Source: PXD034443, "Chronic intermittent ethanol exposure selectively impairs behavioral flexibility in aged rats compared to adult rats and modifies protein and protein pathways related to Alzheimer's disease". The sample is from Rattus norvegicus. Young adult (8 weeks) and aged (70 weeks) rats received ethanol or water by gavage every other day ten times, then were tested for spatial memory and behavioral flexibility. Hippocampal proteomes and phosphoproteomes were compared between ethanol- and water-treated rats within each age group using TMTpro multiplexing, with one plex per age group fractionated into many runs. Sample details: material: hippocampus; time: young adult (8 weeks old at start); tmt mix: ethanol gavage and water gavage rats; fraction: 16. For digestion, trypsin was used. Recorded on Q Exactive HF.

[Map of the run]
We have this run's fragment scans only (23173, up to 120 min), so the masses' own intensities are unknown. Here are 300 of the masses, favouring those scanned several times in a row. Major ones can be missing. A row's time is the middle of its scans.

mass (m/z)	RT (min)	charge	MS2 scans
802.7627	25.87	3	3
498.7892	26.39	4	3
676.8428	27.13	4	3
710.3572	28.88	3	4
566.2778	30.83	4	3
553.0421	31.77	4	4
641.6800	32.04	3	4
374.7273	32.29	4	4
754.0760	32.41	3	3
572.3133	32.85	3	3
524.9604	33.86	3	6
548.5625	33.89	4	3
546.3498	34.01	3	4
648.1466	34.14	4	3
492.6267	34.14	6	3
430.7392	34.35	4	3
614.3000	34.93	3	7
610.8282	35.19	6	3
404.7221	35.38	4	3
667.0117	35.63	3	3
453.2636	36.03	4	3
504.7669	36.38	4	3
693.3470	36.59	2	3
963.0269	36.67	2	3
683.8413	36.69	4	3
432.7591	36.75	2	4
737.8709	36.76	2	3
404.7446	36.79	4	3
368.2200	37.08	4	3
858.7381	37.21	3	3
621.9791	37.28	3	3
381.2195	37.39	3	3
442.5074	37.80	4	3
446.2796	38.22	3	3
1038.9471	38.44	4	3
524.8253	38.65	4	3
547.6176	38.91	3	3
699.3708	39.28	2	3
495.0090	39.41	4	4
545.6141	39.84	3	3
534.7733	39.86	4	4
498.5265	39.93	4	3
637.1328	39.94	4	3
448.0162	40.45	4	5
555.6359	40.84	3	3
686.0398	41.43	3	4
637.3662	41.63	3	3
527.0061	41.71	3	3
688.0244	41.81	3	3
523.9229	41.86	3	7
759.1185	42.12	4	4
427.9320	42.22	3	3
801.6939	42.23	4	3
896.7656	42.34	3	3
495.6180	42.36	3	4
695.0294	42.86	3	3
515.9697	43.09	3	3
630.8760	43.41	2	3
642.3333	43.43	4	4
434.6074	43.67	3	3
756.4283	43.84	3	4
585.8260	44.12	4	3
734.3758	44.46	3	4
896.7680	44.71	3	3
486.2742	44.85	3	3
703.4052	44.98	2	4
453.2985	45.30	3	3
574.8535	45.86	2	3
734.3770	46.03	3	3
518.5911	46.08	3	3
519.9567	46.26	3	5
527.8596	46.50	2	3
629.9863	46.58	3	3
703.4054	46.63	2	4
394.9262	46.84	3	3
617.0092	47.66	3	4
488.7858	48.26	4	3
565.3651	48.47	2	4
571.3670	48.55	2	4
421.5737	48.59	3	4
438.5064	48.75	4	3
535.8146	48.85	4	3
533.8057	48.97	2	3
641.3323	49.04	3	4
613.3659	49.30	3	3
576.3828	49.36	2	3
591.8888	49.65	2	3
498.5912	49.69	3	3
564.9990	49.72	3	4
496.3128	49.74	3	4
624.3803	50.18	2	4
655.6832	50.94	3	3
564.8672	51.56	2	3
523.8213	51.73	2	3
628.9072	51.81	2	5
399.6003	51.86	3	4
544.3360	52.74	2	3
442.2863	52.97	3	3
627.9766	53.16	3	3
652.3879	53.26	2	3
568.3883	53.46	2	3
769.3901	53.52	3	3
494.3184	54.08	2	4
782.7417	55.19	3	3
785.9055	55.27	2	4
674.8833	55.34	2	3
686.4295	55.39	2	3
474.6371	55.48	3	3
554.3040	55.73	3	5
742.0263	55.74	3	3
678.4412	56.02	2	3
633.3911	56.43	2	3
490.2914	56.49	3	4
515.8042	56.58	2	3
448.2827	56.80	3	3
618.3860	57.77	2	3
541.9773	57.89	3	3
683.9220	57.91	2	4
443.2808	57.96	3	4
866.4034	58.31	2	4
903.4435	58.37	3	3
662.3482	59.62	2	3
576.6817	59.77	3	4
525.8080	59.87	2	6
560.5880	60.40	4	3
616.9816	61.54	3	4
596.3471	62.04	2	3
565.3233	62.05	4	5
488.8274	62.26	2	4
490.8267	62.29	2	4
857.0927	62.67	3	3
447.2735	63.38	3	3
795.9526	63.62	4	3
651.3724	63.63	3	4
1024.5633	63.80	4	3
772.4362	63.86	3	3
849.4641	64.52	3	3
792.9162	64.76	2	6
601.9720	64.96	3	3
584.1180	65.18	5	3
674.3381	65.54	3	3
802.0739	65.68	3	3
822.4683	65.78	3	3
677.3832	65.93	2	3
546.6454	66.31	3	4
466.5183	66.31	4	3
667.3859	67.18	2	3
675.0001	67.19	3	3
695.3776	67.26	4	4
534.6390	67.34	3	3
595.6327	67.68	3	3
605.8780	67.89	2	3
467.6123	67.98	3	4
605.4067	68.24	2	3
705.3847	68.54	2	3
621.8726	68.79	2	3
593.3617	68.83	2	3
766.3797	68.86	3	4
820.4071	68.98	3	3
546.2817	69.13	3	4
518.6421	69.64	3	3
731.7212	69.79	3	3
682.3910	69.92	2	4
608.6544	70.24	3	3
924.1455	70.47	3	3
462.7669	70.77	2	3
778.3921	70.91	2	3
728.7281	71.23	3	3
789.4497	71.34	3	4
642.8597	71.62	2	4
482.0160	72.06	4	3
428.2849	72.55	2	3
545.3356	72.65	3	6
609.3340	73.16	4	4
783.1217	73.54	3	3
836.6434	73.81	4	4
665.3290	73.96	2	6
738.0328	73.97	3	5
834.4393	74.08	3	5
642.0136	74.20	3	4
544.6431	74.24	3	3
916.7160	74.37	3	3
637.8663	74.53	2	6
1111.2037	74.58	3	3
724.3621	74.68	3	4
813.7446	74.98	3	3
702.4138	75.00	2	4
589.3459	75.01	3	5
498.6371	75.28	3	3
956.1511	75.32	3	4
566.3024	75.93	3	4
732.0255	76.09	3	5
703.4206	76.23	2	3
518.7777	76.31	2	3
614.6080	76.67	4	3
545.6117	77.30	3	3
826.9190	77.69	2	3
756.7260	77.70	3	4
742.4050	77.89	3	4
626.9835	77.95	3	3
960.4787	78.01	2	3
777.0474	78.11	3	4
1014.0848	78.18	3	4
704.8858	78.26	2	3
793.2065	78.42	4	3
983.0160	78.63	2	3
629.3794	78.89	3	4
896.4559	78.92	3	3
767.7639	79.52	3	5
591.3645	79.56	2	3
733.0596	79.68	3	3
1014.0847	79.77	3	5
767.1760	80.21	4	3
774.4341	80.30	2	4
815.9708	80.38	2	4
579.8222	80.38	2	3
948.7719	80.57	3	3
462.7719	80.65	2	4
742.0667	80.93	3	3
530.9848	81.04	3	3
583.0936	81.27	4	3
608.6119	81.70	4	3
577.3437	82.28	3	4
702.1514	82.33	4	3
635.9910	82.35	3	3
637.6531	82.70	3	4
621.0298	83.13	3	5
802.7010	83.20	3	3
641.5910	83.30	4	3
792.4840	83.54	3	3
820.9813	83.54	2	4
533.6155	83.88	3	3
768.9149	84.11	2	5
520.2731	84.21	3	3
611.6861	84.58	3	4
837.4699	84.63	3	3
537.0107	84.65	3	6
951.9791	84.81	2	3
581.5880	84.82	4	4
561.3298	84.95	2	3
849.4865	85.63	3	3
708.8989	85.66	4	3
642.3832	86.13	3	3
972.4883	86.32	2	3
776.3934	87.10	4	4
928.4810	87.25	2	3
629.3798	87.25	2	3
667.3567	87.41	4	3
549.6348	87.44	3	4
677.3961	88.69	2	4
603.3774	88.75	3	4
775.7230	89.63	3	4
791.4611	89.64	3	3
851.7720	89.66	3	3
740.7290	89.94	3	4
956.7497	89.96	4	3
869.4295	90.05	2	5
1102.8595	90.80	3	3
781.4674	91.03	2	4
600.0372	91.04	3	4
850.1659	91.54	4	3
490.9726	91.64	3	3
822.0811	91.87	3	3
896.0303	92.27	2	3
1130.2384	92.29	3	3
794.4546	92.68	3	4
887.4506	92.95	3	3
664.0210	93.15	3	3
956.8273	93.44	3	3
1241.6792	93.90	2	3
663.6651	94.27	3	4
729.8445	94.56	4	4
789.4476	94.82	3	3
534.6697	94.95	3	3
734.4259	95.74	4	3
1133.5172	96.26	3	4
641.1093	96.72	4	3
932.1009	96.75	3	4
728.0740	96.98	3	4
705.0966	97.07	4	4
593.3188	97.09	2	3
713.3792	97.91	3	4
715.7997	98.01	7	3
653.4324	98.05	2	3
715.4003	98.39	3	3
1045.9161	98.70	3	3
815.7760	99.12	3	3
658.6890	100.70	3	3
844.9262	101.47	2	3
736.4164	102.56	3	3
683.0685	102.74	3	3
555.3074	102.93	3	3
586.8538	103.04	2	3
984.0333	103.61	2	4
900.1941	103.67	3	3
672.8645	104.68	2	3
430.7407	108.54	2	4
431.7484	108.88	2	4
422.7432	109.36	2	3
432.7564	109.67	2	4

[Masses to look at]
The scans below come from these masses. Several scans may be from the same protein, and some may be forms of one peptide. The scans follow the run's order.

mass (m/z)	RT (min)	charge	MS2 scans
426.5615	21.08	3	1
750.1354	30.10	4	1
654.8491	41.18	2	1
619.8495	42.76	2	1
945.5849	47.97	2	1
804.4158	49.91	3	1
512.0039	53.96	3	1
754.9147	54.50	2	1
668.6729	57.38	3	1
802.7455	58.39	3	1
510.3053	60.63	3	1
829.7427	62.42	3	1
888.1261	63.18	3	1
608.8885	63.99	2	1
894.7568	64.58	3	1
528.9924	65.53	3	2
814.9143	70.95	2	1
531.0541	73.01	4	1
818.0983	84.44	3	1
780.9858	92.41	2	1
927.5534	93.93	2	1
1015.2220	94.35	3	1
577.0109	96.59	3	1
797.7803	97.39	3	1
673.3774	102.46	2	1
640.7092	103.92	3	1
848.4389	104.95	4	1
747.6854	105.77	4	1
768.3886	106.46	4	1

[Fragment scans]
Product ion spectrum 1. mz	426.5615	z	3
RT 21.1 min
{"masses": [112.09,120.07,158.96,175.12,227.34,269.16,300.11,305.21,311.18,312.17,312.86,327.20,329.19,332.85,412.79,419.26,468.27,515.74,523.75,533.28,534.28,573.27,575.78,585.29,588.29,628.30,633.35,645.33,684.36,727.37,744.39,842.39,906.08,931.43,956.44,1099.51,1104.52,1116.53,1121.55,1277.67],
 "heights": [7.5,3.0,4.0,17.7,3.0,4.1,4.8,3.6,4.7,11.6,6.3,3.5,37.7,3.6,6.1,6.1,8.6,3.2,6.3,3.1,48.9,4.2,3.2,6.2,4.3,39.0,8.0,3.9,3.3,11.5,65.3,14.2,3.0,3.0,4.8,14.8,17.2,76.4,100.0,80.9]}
What each peak is:
p 1277.67
y6 744.39
b2 534.28
y5-NH3 628.30
y3 329.19
y1 175.12
y7-NH3 842.39
y3-NH3 312.17
y6-NH3 727.37
y4-NH3 468.27
b3 633.35
immonium R-NH3 112.09
b1 419.26
y3-H2O 311.18
y5 645.33
intact tag 305.21
Likeliest peptide: (tmtpro)-NDVC(cam)RPGR (prob. 0.99)
Protein: Sodium/potassium-transporting ATPase subunit beta-2 (Atp1b2, P13638)

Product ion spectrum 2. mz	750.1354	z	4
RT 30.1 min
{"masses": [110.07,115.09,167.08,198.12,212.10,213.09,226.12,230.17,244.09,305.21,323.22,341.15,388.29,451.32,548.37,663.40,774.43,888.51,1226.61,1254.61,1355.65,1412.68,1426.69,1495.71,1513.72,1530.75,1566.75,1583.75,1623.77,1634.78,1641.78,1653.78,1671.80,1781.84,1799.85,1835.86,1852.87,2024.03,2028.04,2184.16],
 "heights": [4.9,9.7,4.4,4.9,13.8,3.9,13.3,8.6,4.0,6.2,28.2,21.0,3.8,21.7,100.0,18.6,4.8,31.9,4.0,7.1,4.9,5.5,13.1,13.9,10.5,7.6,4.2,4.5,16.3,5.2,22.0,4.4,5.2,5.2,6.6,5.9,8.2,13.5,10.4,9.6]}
What each peak is:
y2 548.37
y5 888.51
y1 451.32
internal PQD 341.15
y3 663.40
b13-H2O 1495.71
internal PN 212.10
internal QP 226.12
b13 1513.72
b16 1799.85
intact tag 305.21
b12 1412.68
b16-H2O 1781.84
b15 1671.80
internal QP-CO 198.12
immonium H 110.07
y4-NH3 774.43
b15-H2O 1653.78
b14-H2O 1566.75
internal QD 244.09
internal PD 213.09
Likeliest peptide: (tmtpro)-SAPDGSNASPSHTASQPNVPQDPK(tmtpro) (prob. 0.90)
Protein: RING-type E3 ubiquitin transferase (Dzip3, D4A1V8)

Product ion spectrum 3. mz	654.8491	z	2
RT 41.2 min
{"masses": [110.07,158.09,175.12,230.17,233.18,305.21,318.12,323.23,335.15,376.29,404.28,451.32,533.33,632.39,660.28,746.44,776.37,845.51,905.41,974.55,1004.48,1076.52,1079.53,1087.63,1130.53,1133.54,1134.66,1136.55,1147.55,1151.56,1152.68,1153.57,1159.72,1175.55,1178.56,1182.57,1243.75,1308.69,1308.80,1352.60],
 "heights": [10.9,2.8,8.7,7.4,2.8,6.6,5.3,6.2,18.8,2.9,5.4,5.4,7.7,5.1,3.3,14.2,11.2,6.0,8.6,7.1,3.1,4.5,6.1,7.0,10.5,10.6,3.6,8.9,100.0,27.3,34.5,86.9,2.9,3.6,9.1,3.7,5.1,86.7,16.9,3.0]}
What each peak is:
p 1308.69
y2 335.15
b4 746.44
y6 776.37
y1 175.12
y7 905.41
b2 533.33
b6 974.55
intact tag 305.21
b5 845.51
b1 404.28
y2-NH3 318.12
b3 632.39
y5-NH3 660.28
a1 376.29
y1-NH3 158.09
Likeliest peptide: (tmtpro)-VEVNVEC(cam)R (prob. 0.99)
Protein: Sodium/potassium-transporting ATPase subunit beta-2 (Atp1b2, P13638)

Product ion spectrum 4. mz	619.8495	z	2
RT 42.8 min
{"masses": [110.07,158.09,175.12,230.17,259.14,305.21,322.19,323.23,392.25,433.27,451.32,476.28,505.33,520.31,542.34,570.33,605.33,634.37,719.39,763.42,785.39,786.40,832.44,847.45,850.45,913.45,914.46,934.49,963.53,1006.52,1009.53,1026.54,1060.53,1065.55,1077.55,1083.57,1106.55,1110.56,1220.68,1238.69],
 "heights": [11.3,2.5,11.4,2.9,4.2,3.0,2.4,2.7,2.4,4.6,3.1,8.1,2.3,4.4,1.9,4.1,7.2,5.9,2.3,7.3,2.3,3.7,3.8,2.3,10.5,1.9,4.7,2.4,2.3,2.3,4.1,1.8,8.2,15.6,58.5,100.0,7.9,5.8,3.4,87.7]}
What each peak is:
p 1238.69
y1 175.12
b5 850.45
y4 476.28
b4 763.42
y5 605.33
b3 634.37
y2-NH3 259.14
b5-H2O 832.44
intact tag 305.21
y1-NH3 158.09
b1 392.25
y7 847.45
b2 505.33
b6 963.53
Likeliest peptide: (tmtpro)-SLEESITR (prob. 0.99)
Protein: Paralemmin-1 (Palm, Q920Q0)

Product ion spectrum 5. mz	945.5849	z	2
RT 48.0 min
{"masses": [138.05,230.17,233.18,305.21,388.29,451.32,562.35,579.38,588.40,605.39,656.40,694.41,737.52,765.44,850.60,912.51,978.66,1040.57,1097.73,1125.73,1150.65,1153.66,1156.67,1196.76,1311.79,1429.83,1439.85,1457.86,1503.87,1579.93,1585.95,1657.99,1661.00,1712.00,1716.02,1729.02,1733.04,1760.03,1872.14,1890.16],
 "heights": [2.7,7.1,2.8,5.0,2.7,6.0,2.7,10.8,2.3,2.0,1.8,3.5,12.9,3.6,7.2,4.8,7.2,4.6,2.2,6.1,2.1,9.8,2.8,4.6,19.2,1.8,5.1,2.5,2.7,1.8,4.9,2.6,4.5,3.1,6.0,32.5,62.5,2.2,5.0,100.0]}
What each peak is:
p 1890.16
b6 1311.79
b1 737.52
y2 579.38
y7 1153.66
b3 978.66
b2 850.60
b4 1125.73
y1 451.32
b7 1439.85
intact tag 305.21
y5 912.51
b5 1196.76
y6 1040.57
y4 765.44
y3 694.41
y2-NH3 562.35
a4 1097.73
b6²⁺ 656.40
Likeliest peptide: (tmtpro)-K(tmtpro)IQFADQK(tmtpro) (prob. 0.99)
Protein: Adenosylhomocysteinase-like 2 (Ahcyl2, A0A8I6ABA9)

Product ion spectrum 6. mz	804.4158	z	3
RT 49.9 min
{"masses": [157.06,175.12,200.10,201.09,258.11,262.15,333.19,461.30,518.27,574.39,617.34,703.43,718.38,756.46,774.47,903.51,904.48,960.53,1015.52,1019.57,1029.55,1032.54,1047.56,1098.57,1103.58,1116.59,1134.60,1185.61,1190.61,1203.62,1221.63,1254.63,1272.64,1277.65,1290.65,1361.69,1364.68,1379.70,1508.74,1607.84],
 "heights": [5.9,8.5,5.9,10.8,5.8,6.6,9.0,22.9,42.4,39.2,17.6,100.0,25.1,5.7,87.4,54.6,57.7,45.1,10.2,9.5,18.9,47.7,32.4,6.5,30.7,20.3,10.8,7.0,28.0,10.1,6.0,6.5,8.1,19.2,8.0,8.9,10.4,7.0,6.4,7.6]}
What each peak is:
b4 703.43
b5 774.47
y9 904.48
b6 903.51
y10 1032.54
b7 960.53
y5 518.27
b3 574.39
b8 1047.56
y11 1103.58
y12 1190.61
y7 718.38
b2 461.30
b9-H2O 1116.59
y13 1277.65
b8-H2O 1029.55
y6 617.34
b9 1134.60
internal EA 201.09
y14 1364.68
y10-NH3 1015.52
b10-H2O 1203.62
a8 1019.57
y3 333.19
b12-H2O 1361.69
y1 175.12
b11-H2O 1290.65
b12 1379.70
y2 262.15
y16 1508.74
b10 1221.63
internal AQ 200.10
internal AEG 258.11
b5-H2O 756.46
Likeliest peptide: (tmtpro)-GVLEAEGSSSSAQVSTVGQASR (prob. 0.99)
Protein: Trinucleotide repeat containing adaptor 6B (Tnrc6b, A0A0G2K6R0)

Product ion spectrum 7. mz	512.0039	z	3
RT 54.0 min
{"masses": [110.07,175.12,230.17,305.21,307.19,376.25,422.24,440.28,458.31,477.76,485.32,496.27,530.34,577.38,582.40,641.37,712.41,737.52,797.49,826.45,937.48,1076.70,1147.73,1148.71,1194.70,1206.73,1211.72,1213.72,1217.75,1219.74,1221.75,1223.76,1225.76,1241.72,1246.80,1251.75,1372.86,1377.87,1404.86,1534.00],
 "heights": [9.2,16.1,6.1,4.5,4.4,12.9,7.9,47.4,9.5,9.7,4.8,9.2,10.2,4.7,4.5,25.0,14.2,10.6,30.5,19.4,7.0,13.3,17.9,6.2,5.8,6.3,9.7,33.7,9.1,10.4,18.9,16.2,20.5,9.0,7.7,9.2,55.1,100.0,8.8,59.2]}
What each peak is:
p 1534.00
y7 797.49
b5 1147.73
y1 175.12
b4 1076.70
b1 737.52
b4-NH3²⁺ 530.34
y4 458.31
b6 1246.80
intact tag 305.21
Likeliest peptide: (tmtpro)-K(tmtpro)PLEAVLR (prob. 0.99)
Protein: Metastasis-associated protein MTA1 (Mta1, Q62599)

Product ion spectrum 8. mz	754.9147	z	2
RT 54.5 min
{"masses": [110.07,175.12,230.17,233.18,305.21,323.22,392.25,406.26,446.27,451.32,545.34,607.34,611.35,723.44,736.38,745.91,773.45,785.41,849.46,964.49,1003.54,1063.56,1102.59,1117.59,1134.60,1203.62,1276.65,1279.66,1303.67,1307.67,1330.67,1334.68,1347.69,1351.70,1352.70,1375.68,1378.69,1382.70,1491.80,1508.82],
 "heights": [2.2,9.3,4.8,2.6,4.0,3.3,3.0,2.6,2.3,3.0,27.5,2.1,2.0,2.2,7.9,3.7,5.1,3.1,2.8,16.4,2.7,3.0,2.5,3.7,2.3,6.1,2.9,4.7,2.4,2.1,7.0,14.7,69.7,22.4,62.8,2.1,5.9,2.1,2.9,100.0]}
What each peak is:
p 1508.82
y5 545.34
b6 964.49
y1 175.12
b4 736.38
b9-H2O 1203.62
y7 773.45
intact tag 305.21
y10 1117.59
p-H2O²⁺ 745.91
b7 1063.56
b1 392.25
b5 849.46
y9 1003.54
b8 1134.60
y4 446.27
b3 607.34
Likeliest peptide: (tmtpro)-SNTEIDVASLR (prob. 0.99)
Protein: Adenosylhomocysteinase-like 2 (Ahcyl2, A0A8I6ABA9)

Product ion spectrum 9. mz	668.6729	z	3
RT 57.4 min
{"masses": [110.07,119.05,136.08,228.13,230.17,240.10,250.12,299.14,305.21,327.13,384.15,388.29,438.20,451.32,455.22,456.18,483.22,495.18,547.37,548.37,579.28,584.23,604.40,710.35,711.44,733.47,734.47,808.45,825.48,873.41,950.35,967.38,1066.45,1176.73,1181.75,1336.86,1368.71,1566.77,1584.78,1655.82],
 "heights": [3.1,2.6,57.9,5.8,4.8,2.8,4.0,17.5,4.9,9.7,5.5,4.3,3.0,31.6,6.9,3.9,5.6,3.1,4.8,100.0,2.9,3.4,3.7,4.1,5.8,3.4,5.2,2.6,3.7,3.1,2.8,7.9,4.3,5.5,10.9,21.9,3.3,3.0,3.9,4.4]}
What each peak is:
y2 548.37
immonium Y 136.08
y1 451.32
a2 299.14
b2 327.13
b8 967.38
internal LN 228.13
y3 711.44
internal PDNGV 483.22
internal PDNG 384.15
intact tag 305.21
b9 1066.45
b3 456.18
y4 825.48
b4 584.23
b8-NH3 950.35
y4-NH3 808.45
Likeliest peptide: YYEQPDNGVLNYPK(tmtpro) (prob. 0.99)
Protein: Sodium/potassium-transporting ATPase subunit beta-2 (Atp1b2, P13638)

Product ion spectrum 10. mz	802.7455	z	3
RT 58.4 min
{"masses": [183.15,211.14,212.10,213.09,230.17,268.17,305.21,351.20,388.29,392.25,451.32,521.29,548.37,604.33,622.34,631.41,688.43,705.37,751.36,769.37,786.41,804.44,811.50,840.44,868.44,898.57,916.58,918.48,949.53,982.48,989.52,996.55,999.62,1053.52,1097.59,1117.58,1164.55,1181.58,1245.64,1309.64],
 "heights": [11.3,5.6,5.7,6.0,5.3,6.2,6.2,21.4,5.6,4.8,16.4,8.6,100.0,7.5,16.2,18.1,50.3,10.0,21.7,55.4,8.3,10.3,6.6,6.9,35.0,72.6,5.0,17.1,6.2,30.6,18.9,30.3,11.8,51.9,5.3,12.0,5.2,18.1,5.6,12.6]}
What each peak is:
y2 548.37
y6-H3PO4 898.57
b4 769.37
b7 1053.52
y4-H3PO4 688.43
b5 868.44
b6 982.48
y6 996.55
b4-H2O 751.36
b7-CH4SO 989.52
y3-H3PO4 631.41
b8 1181.58
b6-CH4SO 918.48
y1 451.32
b3 622.34
b9 1309.64
b8-CH4SO 1117.58
y7-H3PO4 999.62
internal PL-CO 183.15
b5-CH4SO 804.44
b4-CH4SO 705.37
b2 521.29
y4 786.41
b3-H2O 604.33
a5 840.44
intact tag 305.21
internal PLG 268.17
internal PL 211.14
b9-CH4SO 1245.64
y7 1097.59
b8-NH3 1164.55
b1 392.25
Likeliest peptide: (tmtpro)-SETM(ox)VNAQQTPLGT(ph)PK(tmtpro) (prob. 0.99)
Protein: Paralemmin-1 (Palm, Q920Q0)

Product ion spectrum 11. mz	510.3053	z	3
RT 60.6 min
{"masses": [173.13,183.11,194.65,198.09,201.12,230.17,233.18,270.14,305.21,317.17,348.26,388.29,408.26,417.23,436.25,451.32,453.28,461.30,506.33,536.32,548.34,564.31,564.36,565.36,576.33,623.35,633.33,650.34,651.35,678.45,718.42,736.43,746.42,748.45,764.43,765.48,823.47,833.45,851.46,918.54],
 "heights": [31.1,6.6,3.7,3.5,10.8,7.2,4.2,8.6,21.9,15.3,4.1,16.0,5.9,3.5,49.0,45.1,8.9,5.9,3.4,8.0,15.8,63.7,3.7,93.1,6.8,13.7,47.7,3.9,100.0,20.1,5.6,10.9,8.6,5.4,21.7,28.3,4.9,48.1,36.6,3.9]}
What each peak is:
b3 651.35
y2 565.36
b2 564.31
b1 436.25
b5-H2O 833.45
b3-H2O 633.33
y1 451.32
b5 851.46
internal SL-CO 173.13
y4 765.48
intact tag 305.21
b4 764.43
y3 678.45
y2-NH3 548.34
a3 623.35
a4 736.43
internal SL 201.12
b4-H2O 746.42
a2 536.32
internal SL-H2O 183.11
a1 408.26
y4-NH3 748.45
a5 823.47
Likeliest peptide: (tmtpro)-MQSLSLNK(tmtpro) (prob. 0.99)
Protein: 28 kDa heat- and acid-stable phosphoprotein (Pdap1, Q62785)

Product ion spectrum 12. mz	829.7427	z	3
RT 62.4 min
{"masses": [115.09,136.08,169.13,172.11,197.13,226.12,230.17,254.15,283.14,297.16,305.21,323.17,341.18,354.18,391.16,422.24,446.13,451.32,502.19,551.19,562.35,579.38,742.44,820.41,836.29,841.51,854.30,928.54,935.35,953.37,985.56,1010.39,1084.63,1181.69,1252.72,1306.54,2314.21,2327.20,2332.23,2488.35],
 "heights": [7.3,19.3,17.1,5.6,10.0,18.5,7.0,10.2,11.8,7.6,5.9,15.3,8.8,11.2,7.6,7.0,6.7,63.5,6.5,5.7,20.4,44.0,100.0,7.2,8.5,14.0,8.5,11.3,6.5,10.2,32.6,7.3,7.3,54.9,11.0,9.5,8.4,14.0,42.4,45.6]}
What each peak is:
y3 742.44
y1 451.32
y8 1181.69
y2 579.38
y6 985.56
y2-NH3 562.35
immonium Y 136.08
internal PQ 226.12
internal PV-CO 169.13
y4 841.51
internal GPQ 283.14
y5 928.54
internal GPQA 354.18
y9 1252.72
b8 953.37
internal VGP 254.15
internal PV 197.13
b12 1306.54
internal PVGS 341.18
b7 854.30
b7-H2O 836.29
internal PQA 297.16
internal FQD 391.16
b9 1010.39
y7 1084.63
b4-H2O 446.13
b8-H2O 935.35
intact tag 305.21
internal C(cam)FQD 551.19
Likeliest peptide: ESSC(cam)FQDVGPQAPVGSVYQK(tmtpro) (prob. 0.99)
Protein: Drebrin-like protein (Dbnl, Q9JHL4)

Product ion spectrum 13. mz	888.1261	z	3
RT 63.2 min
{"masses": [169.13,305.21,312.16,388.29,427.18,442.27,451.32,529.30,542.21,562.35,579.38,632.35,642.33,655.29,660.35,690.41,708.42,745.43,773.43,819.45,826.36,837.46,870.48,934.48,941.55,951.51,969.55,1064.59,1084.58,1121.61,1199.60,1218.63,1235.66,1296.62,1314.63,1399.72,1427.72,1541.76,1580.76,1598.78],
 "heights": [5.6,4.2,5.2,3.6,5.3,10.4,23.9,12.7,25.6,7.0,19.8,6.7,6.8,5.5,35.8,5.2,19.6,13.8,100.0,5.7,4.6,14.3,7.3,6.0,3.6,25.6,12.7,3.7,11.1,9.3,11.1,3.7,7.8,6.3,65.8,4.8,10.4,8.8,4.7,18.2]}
What each peak is:
b4 773.43
b9 1314.63
b3 660.35
internal PVDDD 542.21
y5 951.51
y1 451.32
y2 579.38
y3 708.42
b12 1598.78
y4 837.46
a4 745.43
b2 529.30
b6 969.55
b8 1199.60
b7 1084.58
b10 1427.72
b1 442.27
y7 1121.61
b11 1541.76
y8 1235.66
b5 870.48
y2-NH3 562.35
b3-H2O 642.33
a3 632.35
b9-H2O 1296.62
y5-NH3 934.48
y4-H2O 819.45
internal PVDDDI 655.29
internal PVDD 427.18
internal PVD 312.16
y3-H2O 690.41
a10 1399.72
b12-H2O 1580.76
intact tag 305.21
y8-NH3 1218.63
y6 1064.59
a6 941.55
Likeliest peptide: (tmtpro)-HSMLPVDDDINGLNEEQK(tmtpro) (prob. 0.99)
Protein: Isovaleryl-CoA dehydrogenase, mitochondrial (Ivd, P12007)

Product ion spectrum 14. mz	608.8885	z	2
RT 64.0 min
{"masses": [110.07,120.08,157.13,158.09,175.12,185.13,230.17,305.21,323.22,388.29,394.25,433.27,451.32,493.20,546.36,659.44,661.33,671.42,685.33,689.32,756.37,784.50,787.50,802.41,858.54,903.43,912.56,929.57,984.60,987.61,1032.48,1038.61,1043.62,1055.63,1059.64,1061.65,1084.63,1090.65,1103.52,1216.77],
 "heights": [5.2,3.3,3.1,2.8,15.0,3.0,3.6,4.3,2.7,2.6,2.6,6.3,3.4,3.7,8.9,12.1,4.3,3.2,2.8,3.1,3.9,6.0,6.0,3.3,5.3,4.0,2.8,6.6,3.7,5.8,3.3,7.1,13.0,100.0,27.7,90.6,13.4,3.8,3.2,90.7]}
What each peak is:
p 1216.77
y1 175.12
b3 659.44
b2 546.36
b6 929.57
b1 433.27
y7 784.50
b4 787.50
b5 858.54
intact tag 305.21
y6 671.42
y1-NH3 158.09
Likeliest peptide: (tmtpro)-QLLQAALR (prob. 0.99)
Protein: Coiled-coil and C2 domain-containing protein 1A (Cc2d1a, Q66HA5)

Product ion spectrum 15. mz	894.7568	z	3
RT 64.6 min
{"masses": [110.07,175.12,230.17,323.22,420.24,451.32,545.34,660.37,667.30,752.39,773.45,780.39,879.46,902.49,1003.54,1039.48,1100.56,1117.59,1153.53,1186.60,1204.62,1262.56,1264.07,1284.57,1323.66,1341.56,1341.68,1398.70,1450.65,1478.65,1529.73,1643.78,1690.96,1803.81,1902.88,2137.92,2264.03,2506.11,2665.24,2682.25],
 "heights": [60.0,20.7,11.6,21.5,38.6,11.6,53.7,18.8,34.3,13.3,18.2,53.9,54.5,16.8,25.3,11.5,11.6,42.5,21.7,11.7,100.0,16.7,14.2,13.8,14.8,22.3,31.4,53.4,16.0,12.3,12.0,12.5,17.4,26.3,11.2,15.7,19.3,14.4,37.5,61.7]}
Compared with scan 8, this peptide measures about 1173.43 Da heavier. Recurring here: scan 8's y1, y5, y7, y9 and y10. Moved by the same mass: that scan's b6 to 2137.92 (b16 here).
What each peak is:
y11 1204.62
p 2682.25
immonium H 110.07
b5 879.46
b4 780.39
y5 545.34
y13 1398.70
y10 1117.59
b1 420.24
b3 667.30
y12 1341.68
y16 1803.81
y9 1003.54
b7 1153.53
y1 175.12
y6 660.37
y7 773.45
y8 902.49
a10 1450.65
b16 2137.92
y12-H2O 1323.66
b8 1284.57
a4 752.39
y15 1643.78
b10 1478.65
y14 1529.73
y11-H2O 1186.60
y10-NH3 1100.56
b6 1039.48
y17 1902.88
Likeliest peptide: (tmtpro)-N(deam)SC(cam)IVC(cam)NMGHSNTEIDVASLR (prob. 0.99)
Protein: Adenosylhomocysteinase-like 2 (Ahcyl2, A0A8I6ABA9)

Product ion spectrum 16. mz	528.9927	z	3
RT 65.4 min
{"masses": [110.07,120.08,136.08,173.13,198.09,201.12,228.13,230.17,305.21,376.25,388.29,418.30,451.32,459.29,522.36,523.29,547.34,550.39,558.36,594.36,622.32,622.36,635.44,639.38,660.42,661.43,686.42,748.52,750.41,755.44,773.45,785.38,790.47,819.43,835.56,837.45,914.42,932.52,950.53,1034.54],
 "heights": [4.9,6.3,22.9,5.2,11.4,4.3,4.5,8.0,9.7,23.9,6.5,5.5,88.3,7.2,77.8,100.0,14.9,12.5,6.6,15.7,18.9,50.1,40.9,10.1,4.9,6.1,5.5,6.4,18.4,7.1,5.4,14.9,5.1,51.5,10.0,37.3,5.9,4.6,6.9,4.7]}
What each peak is:
b2 523.29
y1 451.32
y2 522.36
b5-H2O 819.43
b3 622.36
y3 635.44
b5 837.45
b1 376.25
b4 750.41
a3 594.36
y5 835.56
intact tag 305.21
b2-CH4SO 459.29
b6 950.53
b3-CH4SO 558.36
y4 748.52
b4-CH4SO 686.42
b5-CH4SO 773.45
internal SL-CO 173.13
b6-H2O 932.52
internal VQ 228.13
internal SL 201.12
Likeliest peptide: (tmtpro)-AM(ox)VQSLLAK(tmtpro) (prob. 0.99)
Protein: ADP-ribosylhydrolase ARH3 (Adprs, F7FP45)

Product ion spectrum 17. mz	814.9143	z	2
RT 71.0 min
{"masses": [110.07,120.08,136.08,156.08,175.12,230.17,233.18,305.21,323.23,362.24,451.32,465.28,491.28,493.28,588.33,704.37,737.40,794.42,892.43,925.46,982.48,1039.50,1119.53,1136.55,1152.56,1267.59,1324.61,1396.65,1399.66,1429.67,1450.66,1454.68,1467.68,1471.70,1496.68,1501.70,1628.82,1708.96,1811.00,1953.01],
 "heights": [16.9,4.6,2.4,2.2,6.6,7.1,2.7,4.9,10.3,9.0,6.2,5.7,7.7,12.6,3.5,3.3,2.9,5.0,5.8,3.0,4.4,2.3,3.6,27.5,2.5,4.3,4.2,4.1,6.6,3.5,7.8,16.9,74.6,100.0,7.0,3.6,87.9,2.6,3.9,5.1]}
What each peak is:
p 1628.82
y11 1136.55
b2 493.28
b1 362.24
y1 175.12
y9 892.43
a2 465.28
b5 794.42
intact tag 305.21
immonium F 120.08
b7 982.48
y12 1267.59
y11-NH3 1119.53
y7 704.37
b6 925.46
b4 737.40
y10 1039.50
Likeliest peptide: (tmtpro)-GMPFGMGLGNTSR (prob. 0.99)
Protein: Trinucleotide repeat containing adaptor 6B (Tnrc6b, A0A0G2K6R0)

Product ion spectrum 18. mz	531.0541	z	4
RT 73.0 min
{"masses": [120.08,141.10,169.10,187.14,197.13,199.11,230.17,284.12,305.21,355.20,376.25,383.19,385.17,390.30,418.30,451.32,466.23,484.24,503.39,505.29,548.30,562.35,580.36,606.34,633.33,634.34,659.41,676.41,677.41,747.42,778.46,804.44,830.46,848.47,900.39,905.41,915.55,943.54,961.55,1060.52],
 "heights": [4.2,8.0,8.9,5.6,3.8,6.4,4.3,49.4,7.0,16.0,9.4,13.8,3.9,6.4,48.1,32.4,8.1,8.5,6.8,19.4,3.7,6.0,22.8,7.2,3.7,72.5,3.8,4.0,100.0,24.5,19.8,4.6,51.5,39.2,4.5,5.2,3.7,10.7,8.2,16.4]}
What each peak is:
y3 677.41
b3 634.34
b5-H2O 830.46
internal PAD 284.12
b5 848.47
y1 451.32
b4 747.42
y2 580.36
y4 778.46
b2 505.29
internal PADV 383.19
b6-H2O 943.54
b1 376.25
internal PA 169.10
internal PADVT 484.24
b6 961.55
internal PA-CO 141.10
a3 606.34
intact tag 305.21
internal TP 199.11
y2-H2O 562.35
y3-H2O 659.41
Likeliest peptide: (tmtpro)-AEEITIPADVTPEK(tmtpro) (prob. 0.99)
Protein: Mitochondrial Rho GTPase 2 (Rhot2, Q7TSA0)

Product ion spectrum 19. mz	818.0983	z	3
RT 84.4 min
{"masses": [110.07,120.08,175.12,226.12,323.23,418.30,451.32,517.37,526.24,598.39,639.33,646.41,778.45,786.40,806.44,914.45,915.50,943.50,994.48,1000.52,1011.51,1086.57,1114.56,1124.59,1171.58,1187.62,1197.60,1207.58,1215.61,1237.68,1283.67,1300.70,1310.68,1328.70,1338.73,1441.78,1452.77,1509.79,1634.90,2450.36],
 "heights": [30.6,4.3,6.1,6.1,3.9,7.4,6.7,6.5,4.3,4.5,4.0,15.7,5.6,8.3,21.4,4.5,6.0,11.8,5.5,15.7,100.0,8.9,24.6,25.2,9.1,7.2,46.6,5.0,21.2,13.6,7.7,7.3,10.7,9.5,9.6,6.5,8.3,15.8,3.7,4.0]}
What each peak is:
y8 1011.51
b8-H2O 1197.60
immonium H 110.07
y9 1124.59
b7 1114.56
b4 806.44
b8 1215.61
y13 1509.79
b3 646.41
b6 1000.52
y10 1237.68
b5 943.50
b9-H2O 1310.68
y11 1338.73
b9 1328.70
a7 1086.57
y12 1452.77
y6 786.40
b1 418.30
a9 1300.70
a8 1187.62
b2 517.37
b10 1441.78
internal PQ 226.12
y1 175.12
a5 915.50
a4 778.45
y8-NH3 994.48
y7 914.45
y4 526.24
immonium F 120.08
y5 639.33
Likeliest peptide: (tmtpro)-IVEC(cam)HGNTLLPQFLGMYR (prob. 0.99)
Protein: Phosphatidylinositol 5-phosphate 4-kinase type-2 beta (Pip4k2b, O88377)

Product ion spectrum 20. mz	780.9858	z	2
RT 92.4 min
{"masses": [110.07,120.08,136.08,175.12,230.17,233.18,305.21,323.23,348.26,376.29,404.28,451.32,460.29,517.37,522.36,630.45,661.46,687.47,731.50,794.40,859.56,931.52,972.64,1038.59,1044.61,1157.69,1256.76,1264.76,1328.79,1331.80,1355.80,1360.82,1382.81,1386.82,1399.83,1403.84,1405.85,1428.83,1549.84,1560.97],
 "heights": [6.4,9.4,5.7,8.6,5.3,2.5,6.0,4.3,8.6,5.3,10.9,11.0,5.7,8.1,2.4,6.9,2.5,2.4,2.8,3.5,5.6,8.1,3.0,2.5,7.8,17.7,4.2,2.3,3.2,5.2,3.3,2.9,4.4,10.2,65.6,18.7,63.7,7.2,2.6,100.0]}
What each peak is:
p 1560.97
y10 1157.69
b1 404.28
y1 175.12
y8 931.52
b2 517.37
y9 1044.61
b3 630.45
intact tag 305.21
y4 460.29
b5 859.56
a1 376.29
b6 972.64
b4 731.50
Likeliest peptide: (tmtpro)-VLITQLETALR (prob. 0.99)
Protein: RING-type E3 ubiquitin transferase (Dzip3, D4A1V8)

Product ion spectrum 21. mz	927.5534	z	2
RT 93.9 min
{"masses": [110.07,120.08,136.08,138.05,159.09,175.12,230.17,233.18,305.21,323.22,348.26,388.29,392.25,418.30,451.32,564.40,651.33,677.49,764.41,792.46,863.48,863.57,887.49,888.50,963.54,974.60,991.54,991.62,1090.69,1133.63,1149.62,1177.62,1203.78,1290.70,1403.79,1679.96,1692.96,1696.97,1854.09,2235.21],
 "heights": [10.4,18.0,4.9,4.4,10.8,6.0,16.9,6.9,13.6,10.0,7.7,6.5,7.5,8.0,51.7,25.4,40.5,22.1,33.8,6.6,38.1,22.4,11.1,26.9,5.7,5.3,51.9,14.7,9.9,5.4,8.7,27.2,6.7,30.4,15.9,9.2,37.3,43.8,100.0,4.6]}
What each peak is:
p 1854.09
b7 991.54
y1 451.32
b4 651.33
b6 863.48
b5 764.41
b9 1290.70
b8 1177.62
y2 564.40
y4 863.57
y3 677.49
b10 1403.79
y5 991.62
intact tag 305.21
immonium W 159.09
y6 1090.69
a8 1149.62
b1 392.25
y7 1203.78
a7 963.54
y5-NH3 974.60
Likeliest peptide: (tmtpro)-SGSDIVQWLIK(tmtpro) (prob. 0.99)
Protein: Regulator of G-protein signaling 7 (Rgs7, P49803)

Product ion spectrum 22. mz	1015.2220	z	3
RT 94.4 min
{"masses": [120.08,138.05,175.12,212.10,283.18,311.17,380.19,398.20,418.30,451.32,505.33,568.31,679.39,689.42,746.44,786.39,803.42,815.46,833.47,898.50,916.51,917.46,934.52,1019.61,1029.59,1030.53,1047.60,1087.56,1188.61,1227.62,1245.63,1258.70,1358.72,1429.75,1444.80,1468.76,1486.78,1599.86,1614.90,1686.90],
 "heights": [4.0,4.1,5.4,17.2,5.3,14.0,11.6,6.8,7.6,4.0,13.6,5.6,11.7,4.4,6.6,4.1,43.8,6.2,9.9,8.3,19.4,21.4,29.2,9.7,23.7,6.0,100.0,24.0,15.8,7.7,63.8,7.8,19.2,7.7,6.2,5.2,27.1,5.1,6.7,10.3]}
What each peak is:
b8 1047.60
y12 1245.63
y7 803.42
b7 934.52
y15 1486.78
y10 1087.56
b8-H2O 1029.59
y8 917.46
b7-H2O 916.51
y13 1358.72
internal PN 212.10
y11 1188.61
internal PNV 311.17
b2 505.33
y17 1686.90
b6 833.47
a8 1019.61
b10 1258.70
y12-H2O 1227.62
y14 1429.75
b1 418.30
internal PNVS 398.20
b14 1614.90
b5 746.44
b12 1444.80
b6-H2O 815.46
internal PNVSLG 568.31
y1 175.12
y15-H2O 1468.76
y16 1599.86
b4 689.42
y7-NH3 786.39
immonium F 120.08
Likeliest peptide: (tmtpro)-LSPSGSTLPNVSLGAIGTGLNPQNFAAR (prob. 0.99)
Protein: Trinucleotide repeat containing adaptor 6B (Tnrc6b, A0A0G2K6R0)

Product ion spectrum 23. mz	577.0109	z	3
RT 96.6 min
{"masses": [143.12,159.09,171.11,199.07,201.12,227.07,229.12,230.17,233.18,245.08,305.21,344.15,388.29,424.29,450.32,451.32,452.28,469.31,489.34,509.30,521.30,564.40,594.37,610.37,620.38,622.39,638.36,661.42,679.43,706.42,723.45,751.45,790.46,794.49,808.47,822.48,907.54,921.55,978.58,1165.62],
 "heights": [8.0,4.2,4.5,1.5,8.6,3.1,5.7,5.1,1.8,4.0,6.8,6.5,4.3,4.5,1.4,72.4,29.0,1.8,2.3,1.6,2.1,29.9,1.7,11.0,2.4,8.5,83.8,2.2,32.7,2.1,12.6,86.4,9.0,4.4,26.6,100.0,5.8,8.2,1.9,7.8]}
What each peak is:
b4 822.48
b3 751.45
b2 638.36
y1 451.32
y3 679.43
y2 564.40
b1 452.28
y4 808.47
a3 723.45
a2 610.37
y4-H2O 790.46
internal VE-CO 201.12
b5 921.55
internal AV-CO 143.12
b7 1165.62
intact tag 305.21
internal VED 344.15
y5 907.54
internal VE 229.12
a1 424.29
internal AV 171.11
a4 794.49
immonium W 159.09
internal ED 245.08
internal ED-H2O 227.07
y3-H2O 661.42
y6 978.58
Likeliest peptide: (tmtpro)-FWLAVEDLK(tmtpro) (prob. 0.99)
Protein: Regulator of G-protein signaling 7 (Rgs7, P49803)

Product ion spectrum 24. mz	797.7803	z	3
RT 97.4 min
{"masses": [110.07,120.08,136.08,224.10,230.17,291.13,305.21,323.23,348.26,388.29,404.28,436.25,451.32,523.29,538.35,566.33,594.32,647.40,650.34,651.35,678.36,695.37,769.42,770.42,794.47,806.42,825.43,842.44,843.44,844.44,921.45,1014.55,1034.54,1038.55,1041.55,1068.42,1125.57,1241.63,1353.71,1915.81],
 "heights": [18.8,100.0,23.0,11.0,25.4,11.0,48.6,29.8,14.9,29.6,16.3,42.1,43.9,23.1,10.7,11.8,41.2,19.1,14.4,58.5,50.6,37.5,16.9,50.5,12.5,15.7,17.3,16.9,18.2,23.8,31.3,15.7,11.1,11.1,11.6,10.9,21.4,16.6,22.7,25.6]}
What each peak is: nothing assigned
Likeliest peptide: none found

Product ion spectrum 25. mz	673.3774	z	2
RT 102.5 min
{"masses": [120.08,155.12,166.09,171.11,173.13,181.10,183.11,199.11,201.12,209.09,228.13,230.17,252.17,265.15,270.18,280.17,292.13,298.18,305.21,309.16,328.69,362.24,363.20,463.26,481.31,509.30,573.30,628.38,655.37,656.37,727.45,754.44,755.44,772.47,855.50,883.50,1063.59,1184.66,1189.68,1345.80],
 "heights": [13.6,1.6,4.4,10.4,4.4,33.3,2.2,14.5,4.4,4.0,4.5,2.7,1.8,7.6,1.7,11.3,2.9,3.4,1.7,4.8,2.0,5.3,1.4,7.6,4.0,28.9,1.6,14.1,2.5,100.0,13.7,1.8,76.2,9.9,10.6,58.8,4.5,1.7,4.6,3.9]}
What each peak is:
b3 656.37
b4 755.44
b5 883.50
internal PT-H2O 181.10
b2 509.30
internal PT 199.11
a3 628.38
a4 727.45
immonium F 120.08
internal PTV-H2O 280.17
a5 855.50
internal PT-CO 171.11
y2 265.15
y4 463.26
b1 362.24
internal VQ 228.13
b7-H2O 1063.59
internal TV-CO 173.13
y1 166.09
internal TV 201.12
a2 481.31
internal PTV 298.18
internal TV-H2O 183.11
intact tag 305.21
y5-H2O 573.30
Likeliest peptide: (tmtpro)-GFFVQPTVF (prob. 0.99)
Protein: Aldehyde dehydrogenase 1A1 (Aldh1a1, P51647) (or a close relative)

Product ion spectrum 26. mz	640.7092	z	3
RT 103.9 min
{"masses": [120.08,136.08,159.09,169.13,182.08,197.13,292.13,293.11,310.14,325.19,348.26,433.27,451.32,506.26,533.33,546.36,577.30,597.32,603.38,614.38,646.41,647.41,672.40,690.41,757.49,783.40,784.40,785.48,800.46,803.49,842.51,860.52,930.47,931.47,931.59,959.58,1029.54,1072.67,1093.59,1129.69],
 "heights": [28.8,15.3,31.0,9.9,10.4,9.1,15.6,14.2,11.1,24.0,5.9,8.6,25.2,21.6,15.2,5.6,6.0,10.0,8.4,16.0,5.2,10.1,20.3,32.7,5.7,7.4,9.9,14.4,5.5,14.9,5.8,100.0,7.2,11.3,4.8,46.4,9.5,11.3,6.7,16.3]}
What each peak is:
b6 860.52
b7 959.58
b4 690.41
internal PVQ 325.19
y4 506.26
b4-H2O 672.40
b9 1129.69
y2-H2O 292.13
immonium Y 136.08
b5 803.49
b5-H2O 785.48
y2-NH3 293.11
b8 1072.67
y2 310.14
y1 182.08
internal PV-CO 169.13
internal PV 197.13
b1 433.27
b3 603.38
y5 577.30
b6-H2O 842.51
b2 546.36
a7 931.59
Likeliest peptide: (tmtpro)-QLGSLGVLGITAPVQY (prob. 0.99)
Protein: Isovaleryl-CoA dehydrogenase, mitochondrial (Ivd, P12007)

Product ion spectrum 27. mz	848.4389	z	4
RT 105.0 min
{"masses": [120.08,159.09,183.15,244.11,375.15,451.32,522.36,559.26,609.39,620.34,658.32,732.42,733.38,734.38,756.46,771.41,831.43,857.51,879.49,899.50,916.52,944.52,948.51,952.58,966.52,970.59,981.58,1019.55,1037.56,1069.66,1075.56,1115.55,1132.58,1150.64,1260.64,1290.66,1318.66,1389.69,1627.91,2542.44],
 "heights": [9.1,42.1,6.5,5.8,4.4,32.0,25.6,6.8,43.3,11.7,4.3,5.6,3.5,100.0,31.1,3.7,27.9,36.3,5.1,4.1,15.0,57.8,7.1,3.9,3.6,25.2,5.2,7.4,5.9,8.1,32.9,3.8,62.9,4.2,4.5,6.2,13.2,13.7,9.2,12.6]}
What each peak is:
b3 734.38
b7 1132.58
b5 944.52
y3 609.39
immonium W 159.09
y5 857.51
b6 1075.56
y1 451.32
y4 756.46
b4 831.43
y2 522.36
y6 970.59
a5 916.52
b9 1389.69
b8 1318.66
b2 620.34
y12 1627.91
immonium F 120.08
y7 1069.66
internal PLSNM(ox) 559.26
a8 1290.66
internal GW 244.11
internal MGW 375.15
internal PLSNM(ox)V 658.32
y6-H2O 952.58
b7-NH3 1115.55
Likeliest peptide: (tmtpro)-WENPLMGWASTADPLSNM(ox)VLTFSAK(tmtpro) (prob. 0.99)
Protein: NADH dehydrogenase [ubiquinone] iron-sulfur protein 4, mitochondrial (Ndufs4, Q5XIF3)

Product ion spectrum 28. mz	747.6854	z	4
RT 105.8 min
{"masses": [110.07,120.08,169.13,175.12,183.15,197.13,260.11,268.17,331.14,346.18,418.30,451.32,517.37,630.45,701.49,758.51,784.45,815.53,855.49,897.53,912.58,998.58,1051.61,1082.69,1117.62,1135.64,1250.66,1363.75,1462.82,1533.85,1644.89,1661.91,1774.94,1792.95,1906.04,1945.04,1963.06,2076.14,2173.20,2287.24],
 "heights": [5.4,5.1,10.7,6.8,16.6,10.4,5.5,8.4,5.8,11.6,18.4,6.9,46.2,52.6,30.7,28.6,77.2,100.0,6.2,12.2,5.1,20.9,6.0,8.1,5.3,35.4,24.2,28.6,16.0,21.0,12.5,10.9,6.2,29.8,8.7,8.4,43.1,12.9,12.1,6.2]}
What each peak is:
b6 815.53
y6 784.45
b3 630.45
b2 517.37
y17 1963.06
y9 1135.64
b4 701.49
y15 1792.95
b5 758.51
y11 1363.75
y10 1250.66
y13 1533.85
y8 998.58
b1 418.30
y12 1462.82
y18 2076.14
y14-NH3 1644.89
y7 897.53
y19 2173.20
y14 1661.91
y16 1906.04
y17-H2O 1945.04
internal GPL 268.17
b9 1082.69
y1 175.12
y15-H2O 1774.94
y21 2287.24
internal MQA 331.14
internal MQ 260.11
immonium H 110.07
y9-H2O 1117.62
b7 912.58
Likeliest peptide: (tmtpro)-LVLAGGPLGIMQAVLDHTIPYLHVR (prob. 0.99)
Protein: Isovaleryl-CoA dehydrogenase, mitochondrial (Ivd, P12007)

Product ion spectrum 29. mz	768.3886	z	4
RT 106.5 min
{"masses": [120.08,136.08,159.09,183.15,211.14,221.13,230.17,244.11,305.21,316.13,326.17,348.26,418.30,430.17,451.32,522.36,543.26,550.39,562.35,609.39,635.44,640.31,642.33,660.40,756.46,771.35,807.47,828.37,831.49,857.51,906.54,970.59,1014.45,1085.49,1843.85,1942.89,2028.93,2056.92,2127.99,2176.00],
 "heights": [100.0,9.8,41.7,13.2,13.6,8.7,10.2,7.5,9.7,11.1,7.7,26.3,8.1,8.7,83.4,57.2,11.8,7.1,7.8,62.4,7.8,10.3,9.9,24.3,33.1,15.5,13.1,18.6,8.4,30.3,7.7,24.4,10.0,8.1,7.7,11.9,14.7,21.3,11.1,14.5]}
Against scan 27, this peptide measures about 320.20 Da lighter. Recurring here: that scan's y1, y2, y3, y4, y5 and y6.
What each peak is:
immonium F 120.08
y1 451.32
y3 609.39
y2 522.36
immonium W 159.09
y4 756.46
y5 857.51
y6 970.59
b7 828.37
b6 771.35
internal PL 211.14
internal PL-CO 183.15
internal PLSNM 543.26
b2 316.13
b5 640.31
b8 1014.45
internal PLSNMV 642.33
intact tag 305.21
b3 430.17
b9 1085.49
internal DPL 326.17
internal GW 244.11
Likeliest peptide: WENPLMGWASTADPLSNMVLTFSAK(tmtpro) (prob. 0.99)
Protein: NADH dehydrogenase [ubiquinone] iron-sulfur protein 4, mitochondrial (Ndufs4, Q5XIF3)

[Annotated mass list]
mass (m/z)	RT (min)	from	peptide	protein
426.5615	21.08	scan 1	(tmtpro)-NDVC(cam)RPGR	Atp1b2
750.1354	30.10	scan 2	(tmtpro)-SAPDGSNASPSHTASQPNVPQDPK(tmtpro)	Dzip3
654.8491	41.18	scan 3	(tmtpro)-VEVNVEC(cam)R	Atp1b2
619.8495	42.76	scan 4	(tmtpro)-SLEESITR	Palm
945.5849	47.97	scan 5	(tmtpro)-K(tmtpro)IQFADQK(tmtpro)	Ahcyl2
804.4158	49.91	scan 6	(tmtpro)-GVLEAEGSSSSAQVSTVGQASR	Tnrc6b
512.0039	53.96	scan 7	(tmtpro)-K(tmtpro)PLEAVLR	Mta1
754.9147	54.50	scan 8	(tmtpro)-SNTEIDVASLR	Ahcyl2
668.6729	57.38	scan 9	YYEQPDNGVLNYPK(tmtpro)	Atp1b2
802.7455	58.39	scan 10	(tmtpro)-SETM(ox)VNAQQTPLGT(ph)PK(tmtpro)	Palm
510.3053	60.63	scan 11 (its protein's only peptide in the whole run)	(tmtpro)-MQSLSLNK(tmtpro)	Pdap1 (rests on one peptide)
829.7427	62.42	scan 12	ESSC(cam)FQDVGPQAPVGSVYQK(tmtpro)	Dbnl
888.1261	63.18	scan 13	(tmtpro)-HSMLPVDDDINGLNEEQK(tmtpro)	Ivd
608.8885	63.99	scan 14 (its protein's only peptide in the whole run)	(tmtpro)-QLLQAALR	Cc2d1a (rests on one peptide)
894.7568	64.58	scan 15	(tmtpro)-N(deam)SC(cam)IVC(cam)NMGHSNTEIDVASLR	Ahcyl2
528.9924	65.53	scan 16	(tmtpro)-AM(ox)VQSLLAK(tmtpro)	Adprs
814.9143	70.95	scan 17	(tmtpro)-GMPFGMGLGNTSR	Tnrc6b
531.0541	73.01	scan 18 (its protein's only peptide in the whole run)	(tmtpro)-AEEITIPADVTPEK(tmtpro)	Rhot2 (rests on one peptide)
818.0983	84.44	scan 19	(tmtpro)-IVEC(cam)HGNTLLPQFLGMYR	Pip4k2b
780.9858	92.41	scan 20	(tmtpro)-VLITQLETALR	Dzip3
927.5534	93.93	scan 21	(tmtpro)-SGSDIVQWLIK(tmtpro)	Rgs7
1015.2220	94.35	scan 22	(tmtpro)-LSPSGSTLPNVSLGAIGTGLNPQNFAAR	Tnrc6b
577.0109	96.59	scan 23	(tmtpro)-FWLAVEDLK(tmtpro)	Rgs7
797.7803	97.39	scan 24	no label	-
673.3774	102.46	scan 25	(tmtpro)-GFFVQPTVF	Aldh1a1 (or a close relative)
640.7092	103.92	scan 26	(tmtpro)-QLGSLGVLGITAPVQY	Ivd
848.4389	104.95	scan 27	(tmtpro)-WENPLMGWASTADPLSNM(ox)VLTFSAK(tmtpro)	Ndufs4
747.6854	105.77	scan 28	(tmtpro)-LVLAGGPLGIMQAVLDHTIPYLHVR	Ivd
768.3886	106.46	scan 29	WENPLMGWASTADPLSNMVLTFSAK(tmtpro)	Ndufs4

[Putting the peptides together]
- Scans 1, 3 and 9: 3 peptides of Sodium/potassium-transporting ATPase subunit beta-2 (Atp1b2, P13638). These scans cover residues 126-147 and 255-262 of its 290 residues.
- Scans 2 and 20: 2 peptides of RING-type E3 ubiquitin transferase (Dzip3, D4A1V8). These scans cover residues 108-118 and 1097-1120 of its 1204 residues.
- Scans 4 and 10: 2 peptides of Paralemmin-1 (Palm, Q920Q0). These scans cover residues 83-90 and 132-147 of its 383 residues.
- Scans 5, 8 and 15: 3 peptides of Adenosylhomocysteinase-like 2 (Ahcyl2, A0A8I6ABA9). These scans cover residues 160-167 and 509-529 of its 649 residues.
- Scans 6, 17 and 22: 3 peptides of Trinucleotide repeat containing adaptor 6B (Tnrc6b, A0A0G2K6R0). These scans cover residues 359-380, 429-441 and 1195-1222 of its 1875 residues.
- Scans 13, 26 and 28: 3 peptides of Isovaleryl-CoA dehydrogenase, mitochondrial (Ivd, P12007). These scans cover residues 31-48, 84-99 and 286-310 of its 424 residues.
- Scans 21 and 23: 2 peptides of Regulator of G-protein signaling 7 (Rgs7, P49803). These scans cover residues 58-68 and 362-370 of its 477 residues.